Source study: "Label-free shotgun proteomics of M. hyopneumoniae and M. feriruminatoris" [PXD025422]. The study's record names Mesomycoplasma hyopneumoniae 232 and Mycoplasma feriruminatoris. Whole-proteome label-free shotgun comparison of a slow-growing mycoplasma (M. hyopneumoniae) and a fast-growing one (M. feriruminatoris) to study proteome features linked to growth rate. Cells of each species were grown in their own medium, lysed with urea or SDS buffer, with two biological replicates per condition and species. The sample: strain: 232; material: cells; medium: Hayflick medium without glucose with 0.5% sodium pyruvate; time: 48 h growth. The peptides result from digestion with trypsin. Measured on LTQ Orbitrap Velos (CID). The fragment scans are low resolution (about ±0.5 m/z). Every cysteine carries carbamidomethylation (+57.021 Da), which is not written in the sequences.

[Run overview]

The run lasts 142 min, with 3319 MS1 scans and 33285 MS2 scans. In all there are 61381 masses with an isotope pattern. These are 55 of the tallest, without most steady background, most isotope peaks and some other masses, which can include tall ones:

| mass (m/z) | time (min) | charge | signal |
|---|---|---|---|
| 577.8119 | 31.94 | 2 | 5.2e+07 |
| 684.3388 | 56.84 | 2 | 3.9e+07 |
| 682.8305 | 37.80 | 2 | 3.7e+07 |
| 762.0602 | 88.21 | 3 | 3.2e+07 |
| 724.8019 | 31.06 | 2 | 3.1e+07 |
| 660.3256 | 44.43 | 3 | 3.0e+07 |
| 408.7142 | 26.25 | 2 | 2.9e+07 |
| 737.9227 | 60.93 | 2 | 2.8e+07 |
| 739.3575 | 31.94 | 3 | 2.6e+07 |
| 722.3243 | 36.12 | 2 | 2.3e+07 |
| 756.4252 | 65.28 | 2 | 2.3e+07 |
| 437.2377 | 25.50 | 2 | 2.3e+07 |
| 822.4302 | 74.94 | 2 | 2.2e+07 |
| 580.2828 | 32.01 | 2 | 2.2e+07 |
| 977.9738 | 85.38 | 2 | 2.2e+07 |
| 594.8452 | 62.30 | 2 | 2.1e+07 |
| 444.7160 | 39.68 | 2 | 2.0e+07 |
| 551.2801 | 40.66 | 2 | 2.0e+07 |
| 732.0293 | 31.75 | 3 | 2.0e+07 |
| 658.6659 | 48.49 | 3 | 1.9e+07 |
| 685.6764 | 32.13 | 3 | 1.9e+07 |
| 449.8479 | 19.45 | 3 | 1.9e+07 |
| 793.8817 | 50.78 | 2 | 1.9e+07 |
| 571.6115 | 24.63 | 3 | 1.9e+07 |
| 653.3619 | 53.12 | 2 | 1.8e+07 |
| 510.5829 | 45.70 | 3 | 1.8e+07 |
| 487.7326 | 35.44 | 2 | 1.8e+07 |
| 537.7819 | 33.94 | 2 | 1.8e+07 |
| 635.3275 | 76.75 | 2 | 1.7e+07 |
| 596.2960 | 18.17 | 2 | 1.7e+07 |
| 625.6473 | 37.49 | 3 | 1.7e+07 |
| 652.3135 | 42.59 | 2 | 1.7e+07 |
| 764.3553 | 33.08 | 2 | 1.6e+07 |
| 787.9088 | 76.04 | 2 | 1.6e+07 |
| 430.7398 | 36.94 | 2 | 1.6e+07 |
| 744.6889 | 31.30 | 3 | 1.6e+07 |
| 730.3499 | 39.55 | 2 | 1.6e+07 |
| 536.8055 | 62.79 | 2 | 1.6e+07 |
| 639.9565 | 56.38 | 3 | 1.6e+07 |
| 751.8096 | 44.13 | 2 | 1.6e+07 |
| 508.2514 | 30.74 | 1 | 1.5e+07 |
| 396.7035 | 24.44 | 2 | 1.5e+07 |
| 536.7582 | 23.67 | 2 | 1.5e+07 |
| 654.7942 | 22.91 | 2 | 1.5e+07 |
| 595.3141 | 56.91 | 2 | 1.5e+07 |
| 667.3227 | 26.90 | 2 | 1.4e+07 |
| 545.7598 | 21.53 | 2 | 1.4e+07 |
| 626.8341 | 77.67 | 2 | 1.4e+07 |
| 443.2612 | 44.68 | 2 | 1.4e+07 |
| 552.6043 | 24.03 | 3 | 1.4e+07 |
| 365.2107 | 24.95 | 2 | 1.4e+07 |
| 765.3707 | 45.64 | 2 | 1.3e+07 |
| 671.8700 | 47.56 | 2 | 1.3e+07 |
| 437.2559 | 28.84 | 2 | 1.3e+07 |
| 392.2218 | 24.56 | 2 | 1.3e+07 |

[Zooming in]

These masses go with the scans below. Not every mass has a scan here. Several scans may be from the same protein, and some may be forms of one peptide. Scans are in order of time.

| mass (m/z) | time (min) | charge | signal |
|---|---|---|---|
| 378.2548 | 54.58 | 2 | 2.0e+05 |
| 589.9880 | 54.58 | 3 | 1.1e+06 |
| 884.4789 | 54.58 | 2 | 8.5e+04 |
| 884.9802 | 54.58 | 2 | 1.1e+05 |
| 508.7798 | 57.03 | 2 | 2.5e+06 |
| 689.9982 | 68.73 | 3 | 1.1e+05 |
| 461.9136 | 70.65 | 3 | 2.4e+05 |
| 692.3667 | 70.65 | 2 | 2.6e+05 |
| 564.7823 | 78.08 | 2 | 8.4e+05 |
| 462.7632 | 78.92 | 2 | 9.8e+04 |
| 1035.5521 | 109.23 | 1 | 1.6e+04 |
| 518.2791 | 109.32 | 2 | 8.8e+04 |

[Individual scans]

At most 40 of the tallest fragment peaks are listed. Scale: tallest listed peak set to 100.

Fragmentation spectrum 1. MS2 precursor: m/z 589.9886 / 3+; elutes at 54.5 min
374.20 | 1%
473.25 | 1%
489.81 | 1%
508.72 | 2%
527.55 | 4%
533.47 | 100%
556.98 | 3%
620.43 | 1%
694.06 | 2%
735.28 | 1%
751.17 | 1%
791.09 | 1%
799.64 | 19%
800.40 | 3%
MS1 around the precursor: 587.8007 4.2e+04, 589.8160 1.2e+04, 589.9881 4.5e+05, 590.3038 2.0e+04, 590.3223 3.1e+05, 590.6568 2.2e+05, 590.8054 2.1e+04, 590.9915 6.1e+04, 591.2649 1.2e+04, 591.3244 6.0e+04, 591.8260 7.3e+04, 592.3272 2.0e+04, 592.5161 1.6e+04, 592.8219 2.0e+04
Fragment assignments: 533.47 -> y14(3+), 556.98 -> y15(3+), 799.64 -> y14(2+)
Peptide matches:
1. VAPNNQKPIADFVAQR | 99%
From: FMN-dependent NADH:quinone oxidoreductase (azoR, Q600K1, Mesomycoplasma hyopneumoniae)

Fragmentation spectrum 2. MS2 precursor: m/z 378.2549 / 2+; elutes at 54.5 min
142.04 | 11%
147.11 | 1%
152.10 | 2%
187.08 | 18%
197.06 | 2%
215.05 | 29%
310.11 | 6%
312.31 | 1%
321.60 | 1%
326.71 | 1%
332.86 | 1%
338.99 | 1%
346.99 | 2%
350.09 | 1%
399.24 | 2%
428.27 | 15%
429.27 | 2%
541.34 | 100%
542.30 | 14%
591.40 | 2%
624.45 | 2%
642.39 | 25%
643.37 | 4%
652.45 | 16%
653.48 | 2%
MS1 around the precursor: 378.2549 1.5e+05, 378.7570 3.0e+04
Fragment assignments: 147.11 -> y1, 187.08 -> a2, 197.06 -> b2-H2O, 215.05 -> b2, 310.11 -> b3-H2O, 399.24 -> b4, 428.27 -> y4, 429.27 -> y4 iso1, 541.34 -> y5, 542.30 -> y5 iso1, 591.40 -> b6-H2O, 642.39 -> y6, 643.37 -> y6 iso1
Peptide matches:
1. ITLAPLK | 85%
2. anything else | 15%

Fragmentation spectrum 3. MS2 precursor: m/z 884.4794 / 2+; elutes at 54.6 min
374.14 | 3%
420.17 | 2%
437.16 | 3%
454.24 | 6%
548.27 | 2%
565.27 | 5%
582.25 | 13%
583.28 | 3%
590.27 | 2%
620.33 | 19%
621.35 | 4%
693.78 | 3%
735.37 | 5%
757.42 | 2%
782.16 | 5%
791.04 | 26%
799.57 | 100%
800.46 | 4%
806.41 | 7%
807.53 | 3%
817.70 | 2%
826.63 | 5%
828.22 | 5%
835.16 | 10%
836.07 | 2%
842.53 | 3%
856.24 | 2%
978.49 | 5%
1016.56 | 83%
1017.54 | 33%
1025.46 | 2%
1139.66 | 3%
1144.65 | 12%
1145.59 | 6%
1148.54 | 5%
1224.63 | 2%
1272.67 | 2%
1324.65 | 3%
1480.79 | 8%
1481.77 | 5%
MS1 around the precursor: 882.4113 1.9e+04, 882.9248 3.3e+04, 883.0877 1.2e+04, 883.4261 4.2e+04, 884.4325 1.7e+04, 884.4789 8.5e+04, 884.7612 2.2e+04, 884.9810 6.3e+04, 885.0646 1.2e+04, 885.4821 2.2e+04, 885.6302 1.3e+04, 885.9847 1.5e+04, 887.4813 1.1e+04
Fragment assignments: 374.14 -> y3, 620.33 -> y5, 621.35 -> y5 iso1, 693.78 -> y12(2+), 799.57 -> y14(2+), 806.41 -> y7, 807.53 -> y7 iso1, 835.16 -> y15(2+), 1016.56 -> y9, 1017.54 -> y9 iso1, 1144.65 -> y10, 1145.59 -> y10 iso1, 1148.54 -> b11, 1272.67 -> y11
Peptide matches:
1. VAPNNQKPIADFVAQR | 99%
From: FMN-dependent NADH:quinone oxidoreductase (azoR, Q600K1, Mesomycoplasma hyopneumoniae)

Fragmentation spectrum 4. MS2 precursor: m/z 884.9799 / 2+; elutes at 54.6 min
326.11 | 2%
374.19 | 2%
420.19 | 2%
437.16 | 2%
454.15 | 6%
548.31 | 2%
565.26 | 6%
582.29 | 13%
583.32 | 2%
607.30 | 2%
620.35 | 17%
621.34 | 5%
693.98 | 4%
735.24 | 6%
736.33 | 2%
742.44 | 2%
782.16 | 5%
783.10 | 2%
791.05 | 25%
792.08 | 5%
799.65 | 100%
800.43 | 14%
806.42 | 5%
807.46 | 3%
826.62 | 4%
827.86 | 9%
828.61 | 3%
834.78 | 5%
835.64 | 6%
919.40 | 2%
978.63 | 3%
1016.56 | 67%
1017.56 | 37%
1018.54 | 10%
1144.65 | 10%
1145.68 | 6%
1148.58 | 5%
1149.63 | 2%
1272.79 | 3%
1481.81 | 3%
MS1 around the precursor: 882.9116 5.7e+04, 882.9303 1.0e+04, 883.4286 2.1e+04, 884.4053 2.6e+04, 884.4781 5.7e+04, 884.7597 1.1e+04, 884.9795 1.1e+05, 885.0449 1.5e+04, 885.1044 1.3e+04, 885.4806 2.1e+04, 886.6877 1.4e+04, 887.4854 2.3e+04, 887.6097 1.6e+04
Fragment assignments: 374.19 -> y3, 607.30 -> b6-NH3, 620.35 -> y5, 621.34 -> y5 iso1, 693.98 -> y12(2+), 799.65 -> y14(2+), 806.42 -> y7, 807.46 -> y7 iso1, 919.40 -> y8, 1016.56 -> y9, 1017.56 -> y9 iso1, 1144.65 -> y10, 1145.68 -> y10 iso1, 1148.58 -> b11, 1149.63 -> b11 iso1, 1272.79 -> y11
Peptide matches:
1. VAPNNQKPIADFVAQR via the M+1 peak | 95%
From: FMN-dependent NADH:quinone oxidoreductase (azoR, Q600K1, Mesomycoplasma hyopneumoniae)

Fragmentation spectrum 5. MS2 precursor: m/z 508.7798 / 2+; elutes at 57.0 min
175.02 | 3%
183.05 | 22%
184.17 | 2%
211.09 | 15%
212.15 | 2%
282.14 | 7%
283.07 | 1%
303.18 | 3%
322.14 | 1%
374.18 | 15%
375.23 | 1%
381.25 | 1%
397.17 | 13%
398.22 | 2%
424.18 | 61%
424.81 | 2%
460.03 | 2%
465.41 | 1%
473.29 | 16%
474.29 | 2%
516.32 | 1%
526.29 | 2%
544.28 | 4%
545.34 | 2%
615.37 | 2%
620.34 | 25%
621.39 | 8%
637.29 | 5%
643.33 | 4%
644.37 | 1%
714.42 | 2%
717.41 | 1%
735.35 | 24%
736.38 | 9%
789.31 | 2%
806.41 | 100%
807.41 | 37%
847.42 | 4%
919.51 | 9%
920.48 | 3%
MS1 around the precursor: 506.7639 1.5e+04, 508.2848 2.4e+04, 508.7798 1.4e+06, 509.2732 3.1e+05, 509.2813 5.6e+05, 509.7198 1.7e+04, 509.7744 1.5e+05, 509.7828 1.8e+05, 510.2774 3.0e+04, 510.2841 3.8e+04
Against scan 3, the neutral mass is about 751.40 Da lighter. Shared peaks include scan 3's y3, y5 and y7. Moved by the same mass: that scan's b11 to 397.17 (b4 here).
Fragment assignments: 175.02 -> y1, 183.05 -> a2, 211.09 -> b2, 282.14 -> b3, 303.18 -> y2, 374.18 -> y3, 375.23 -> y3 iso1, 397.17 -> b4, 398.22 -> b4 iso1, 473.29 -> y4, 474.29 -> y4 iso1, 526.29 -> b5-H2O, 544.28 -> b5, 620.34 -> y5, 621.39 -> y5 iso1, 643.33 -> b6, 644.37 -> b6 iso1, 714.42 -> b7, 735.35 -> y6, 736.38 -> y6 iso1, 789.31 -> y7-NH3, 806.41 -> y7, 807.41 -> y7 iso1, 919.51 -> y8, 920.48 -> y8 iso1
Peptide matches:
1. PIADFVAQR | 99%
From: FMN-dependent NADH:quinone oxidoreductase (azoR, Q600K1, Mesomycoplasma hyopneumoniae)

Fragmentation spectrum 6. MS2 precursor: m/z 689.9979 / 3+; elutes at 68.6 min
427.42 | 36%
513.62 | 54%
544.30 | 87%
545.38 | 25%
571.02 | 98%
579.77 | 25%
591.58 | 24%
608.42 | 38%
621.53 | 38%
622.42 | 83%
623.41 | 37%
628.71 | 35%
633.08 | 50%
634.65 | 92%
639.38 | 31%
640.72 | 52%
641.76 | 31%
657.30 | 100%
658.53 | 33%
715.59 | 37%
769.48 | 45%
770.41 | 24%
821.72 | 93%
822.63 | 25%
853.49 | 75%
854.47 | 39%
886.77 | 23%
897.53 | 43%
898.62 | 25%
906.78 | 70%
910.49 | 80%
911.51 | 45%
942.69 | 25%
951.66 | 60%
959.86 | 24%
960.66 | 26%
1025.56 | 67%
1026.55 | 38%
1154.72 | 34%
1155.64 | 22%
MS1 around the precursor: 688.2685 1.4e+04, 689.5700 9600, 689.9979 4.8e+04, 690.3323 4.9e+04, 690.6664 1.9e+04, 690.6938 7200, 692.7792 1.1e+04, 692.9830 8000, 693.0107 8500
Fragment assignments: 427.42 -> y7(2+), 544.30 -> y4, 545.38 -> y4 iso1, 579.77 -> b10(2+), 608.42 -> b11(2+), 639.38 -> b6, 640.72 -> b17(3+), 657.30 -> y5, 715.59 -> y12(2+), 853.49 -> y7, 854.47 -> y7 iso1, 886.77 -> b16-H2O(2+), 906.78 -> y16(2+), 910.49 -> y8, 911.51 -> y8 iso1, 959.86 -> b17(2+), 1025.56 -> y9, 1026.55 -> y9 iso1
Peptide matches:
1. QKPDGIFQEDGPVIHQEM | 99%

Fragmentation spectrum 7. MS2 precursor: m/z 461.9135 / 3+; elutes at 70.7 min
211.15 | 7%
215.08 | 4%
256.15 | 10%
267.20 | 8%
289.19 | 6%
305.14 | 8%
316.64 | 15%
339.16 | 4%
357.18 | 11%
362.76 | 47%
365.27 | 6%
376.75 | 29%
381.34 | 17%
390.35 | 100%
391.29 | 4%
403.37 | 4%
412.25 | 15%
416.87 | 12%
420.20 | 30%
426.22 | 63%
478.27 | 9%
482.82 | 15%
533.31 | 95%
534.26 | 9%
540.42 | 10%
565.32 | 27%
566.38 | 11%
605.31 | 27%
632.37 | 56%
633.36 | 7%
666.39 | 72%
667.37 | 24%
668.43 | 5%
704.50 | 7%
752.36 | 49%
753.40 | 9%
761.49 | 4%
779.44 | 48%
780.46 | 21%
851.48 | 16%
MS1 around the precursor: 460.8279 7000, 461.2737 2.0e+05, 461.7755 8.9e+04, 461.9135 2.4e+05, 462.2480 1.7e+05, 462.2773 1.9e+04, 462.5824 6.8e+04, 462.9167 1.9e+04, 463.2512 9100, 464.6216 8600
Fragment assignments: 256.15 -> b2, 267.20 -> y5(2+), 305.14 -> y3, 316.64 -> y6(2+), 376.75 -> b6(2+), 381.34 -> y7-H2O(2+), 390.35 -> y7(2+), 420.20 -> y4, 426.22 -> b7(2+), 482.82 -> b8(2+), 533.31 -> y5, 534.26 -> y5 iso1, 540.42 -> b9(2+), 605.31 -> b5, 632.37 -> y6, 633.36 -> y6 iso1, 752.36 -> b6, 753.40 -> b6 iso1, 761.49 -> y7-H2O, 779.44 -> y7, 780.46 -> y7 iso1, 851.48 -> b7
Peptide matches:
1. VRSDFFVLDGTK | 99%
From: FMN-dependent NADH:quinone oxidoreductase (azoR, Q600K1, Mesomycoplasma hyopneumoniae)

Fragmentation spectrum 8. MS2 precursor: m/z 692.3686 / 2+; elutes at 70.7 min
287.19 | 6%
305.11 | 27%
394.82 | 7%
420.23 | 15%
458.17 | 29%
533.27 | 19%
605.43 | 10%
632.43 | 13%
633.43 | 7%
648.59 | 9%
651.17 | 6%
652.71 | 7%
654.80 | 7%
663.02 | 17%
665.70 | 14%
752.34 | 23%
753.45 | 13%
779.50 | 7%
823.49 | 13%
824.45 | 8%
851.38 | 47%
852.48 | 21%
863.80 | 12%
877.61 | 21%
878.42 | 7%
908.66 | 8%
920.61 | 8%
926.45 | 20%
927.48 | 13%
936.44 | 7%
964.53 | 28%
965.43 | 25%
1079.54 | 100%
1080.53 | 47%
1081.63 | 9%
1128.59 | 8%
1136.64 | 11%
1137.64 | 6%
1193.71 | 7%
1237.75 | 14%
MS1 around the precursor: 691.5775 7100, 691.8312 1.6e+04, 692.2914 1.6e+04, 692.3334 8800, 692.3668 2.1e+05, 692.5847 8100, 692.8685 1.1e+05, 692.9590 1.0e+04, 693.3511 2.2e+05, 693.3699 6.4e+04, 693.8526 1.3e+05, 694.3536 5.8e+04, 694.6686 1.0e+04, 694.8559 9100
The same neutral mass as scan 7, at another charge and at about the same time. The peaks in common include that scan's b5, b6, b7, y3, y4, y5, y6 and y7.
Fragment assignments: 287.19 -> y3-H2O, 305.11 -> y3, 420.23 -> y4, 458.17 -> b4, 533.27 -> y5, 605.43 -> b5, 632.43 -> y6, 752.34 -> b6, 753.45 -> b6 iso1, 779.50 -> y7, 823.49 -> a7, 851.38 -> b7, 852.48 -> b7 iso1, 926.45 -> y8, 927.48 -> y8 iso1, 936.44 -> a8, 964.53 -> b8, 1079.54 -> b9, 1080.53 -> b9 iso1, 1128.59 -> y10, 1136.64 -> b10, 1137.64 -> b10 iso1, 1237.75 -> b11
Peptide matches:
1. VRSDFFVLDGTK | 99%
From: FMN-dependent NADH:quinone oxidoreductase (azoR, Q600K1, Mesomycoplasma hyopneumoniae)

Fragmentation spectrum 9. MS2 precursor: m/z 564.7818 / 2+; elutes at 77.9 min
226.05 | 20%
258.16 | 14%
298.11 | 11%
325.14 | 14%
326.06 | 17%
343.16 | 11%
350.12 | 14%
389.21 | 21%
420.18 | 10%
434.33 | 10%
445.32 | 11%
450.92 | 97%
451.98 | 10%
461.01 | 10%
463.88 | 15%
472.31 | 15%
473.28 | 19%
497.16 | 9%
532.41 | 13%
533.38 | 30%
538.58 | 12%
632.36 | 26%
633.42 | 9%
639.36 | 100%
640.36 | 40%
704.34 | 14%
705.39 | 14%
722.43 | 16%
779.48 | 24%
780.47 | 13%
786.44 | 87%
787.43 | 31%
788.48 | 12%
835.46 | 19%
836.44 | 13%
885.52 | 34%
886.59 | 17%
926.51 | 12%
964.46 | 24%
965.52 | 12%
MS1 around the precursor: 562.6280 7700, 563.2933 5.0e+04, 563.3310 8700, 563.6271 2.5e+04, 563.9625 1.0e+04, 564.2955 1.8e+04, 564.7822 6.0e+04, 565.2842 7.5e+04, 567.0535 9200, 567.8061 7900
Relative to scan 7, this peptide measures about 255.17 Da lighter. The peaks in common include scan 7's y4, y5, y6 and y7. Moved by the same mass: that scan's b5 to 350.12 (b3 here), b6 to 497.16 (b4 here).
Fragment assignments: 350.12 -> b3, 420.18 -> y4, 463.88 -> y8(2+), 497.16 -> b4, 533.38 -> y5, 632.36 -> y6, 633.42 -> y6 iso1, 779.48 -> y7, 780.47 -> y7 iso1, 926.51 -> y8, 964.46 -> b9-H2O, 965.52 -> b9-H2O iso1
Peptide matches:
1. SDFFVLDGTK | 90%
From: FMN-dependent NADH:quinone oxidoreductase (azoR, Q600K1, Mesomycoplasma hyopneumoniae)

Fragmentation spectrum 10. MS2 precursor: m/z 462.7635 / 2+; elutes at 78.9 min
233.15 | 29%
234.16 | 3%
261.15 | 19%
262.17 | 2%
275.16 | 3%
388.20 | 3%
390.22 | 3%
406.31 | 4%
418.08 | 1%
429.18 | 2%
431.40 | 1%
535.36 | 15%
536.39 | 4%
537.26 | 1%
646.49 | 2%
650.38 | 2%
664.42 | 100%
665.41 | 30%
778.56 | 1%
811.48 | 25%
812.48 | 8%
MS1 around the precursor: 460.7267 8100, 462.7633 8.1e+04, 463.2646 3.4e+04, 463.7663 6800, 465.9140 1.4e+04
Fragment assignments: 233.15 -> a2, 261.15 -> b2, 275.16 -> y3, 388.20 -> y4, 390.22 -> b3, 406.31 -> y7(2+), 535.36 -> y5, 536.39 -> y5 iso1, 537.26 -> b4, 646.49 -> y6-H2O, 650.38 -> b5, 664.42 -> y6, 665.41 -> y6 iso1, 811.48 -> y7, 812.48 -> y7 iso1
Peptide matches:
1. IFEFLGAK | 99%
From: FMN-dependent NADH:quinone oxidoreductase (azoR, Q600K1, Mesomycoplasma hyopneumoniae)

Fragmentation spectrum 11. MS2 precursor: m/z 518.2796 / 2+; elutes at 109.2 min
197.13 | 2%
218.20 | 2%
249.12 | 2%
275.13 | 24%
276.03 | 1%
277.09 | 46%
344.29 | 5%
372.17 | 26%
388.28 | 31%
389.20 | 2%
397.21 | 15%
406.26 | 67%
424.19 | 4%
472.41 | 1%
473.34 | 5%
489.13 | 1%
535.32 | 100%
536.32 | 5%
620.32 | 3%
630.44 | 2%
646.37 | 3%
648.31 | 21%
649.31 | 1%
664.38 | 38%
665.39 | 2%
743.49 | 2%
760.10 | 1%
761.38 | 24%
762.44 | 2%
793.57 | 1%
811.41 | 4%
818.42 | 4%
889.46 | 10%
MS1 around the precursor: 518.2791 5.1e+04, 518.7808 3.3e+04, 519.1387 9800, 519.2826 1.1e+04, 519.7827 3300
Compared with scan 10, this peptide measures about 111.03 Da heavier. Shared peaks include that scan's y3, y4, y5, y6, y7 and y7(2+). Moved by the same mass: scan 10's b2 to 372.17 (b3 here), b4 to 648.31 (b5 here), b5 to 761.38 (b6 here).
Fragment assignments: 197.13 -> a2, 218.20 -> y2, 275.13 -> y3, 344.29 -> a3, 372.17 -> b3, 388.28 -> y4, 389.20 -> y4 iso1, 397.21 -> y7-H2O(2+), 406.26 -> y7(2+), 473.34 -> a4, 535.32 -> y5, 536.32 -> y5 iso1, 620.32 -> a5, 646.37 -> y6-H2O, 648.31 -> b5, 649.31 -> b5 iso1, 664.38 -> y6, 665.39 -> y6 iso1, 743.49 -> b6-H2O, 761.38 -> b6, 762.44 -> b6 iso1, 811.41 -> y7, 818.42 -> b7, 889.46 -> b8
Peptide matches:
1. (-17.03)-QIFEFLGAK | 99%
From: FMN-dependent NADH:quinone oxidoreductase (azoR, Q600K1, Mesomycoplasma hyopneumoniae)

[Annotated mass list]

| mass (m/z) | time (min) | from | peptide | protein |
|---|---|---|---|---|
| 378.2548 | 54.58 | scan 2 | ITLAPLK | - |
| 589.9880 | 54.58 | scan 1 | VAPNNQKPIADFVAQR | azoR |
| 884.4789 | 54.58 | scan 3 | VAPNNQKPIADFVAQR | azoR |
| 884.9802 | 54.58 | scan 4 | VAPNNQKPIADFVAQR via the M+1 peak | azoR |
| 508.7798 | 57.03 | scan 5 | PIADFVAQR | azoR |
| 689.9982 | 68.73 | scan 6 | QKPDGIFQEDGPVIHQEM | - |
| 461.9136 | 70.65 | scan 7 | VRSDFFVLDGTK | azoR |
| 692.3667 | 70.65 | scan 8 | VRSDFFVLDGTK | azoR |
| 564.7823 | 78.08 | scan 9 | SDFFVLDGTK | azoR |
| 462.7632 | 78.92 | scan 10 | IFEFLGAK | azoR |
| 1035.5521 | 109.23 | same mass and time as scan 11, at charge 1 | (-17.03)-QIFEFLGAK | azoR |
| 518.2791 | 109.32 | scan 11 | (-17.03)-QIFEFLGAK | azoR |

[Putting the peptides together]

- Scans 1, 3, 4, 5, 7, 8, 9, 10 and 11: 6 peptides of FMN-dependent NADH:quinone oxidoreductase (azoR, Q600K1, Mesomycoplasma hyopneumoniae). These scans cover residues 154-190 of its 201 residues.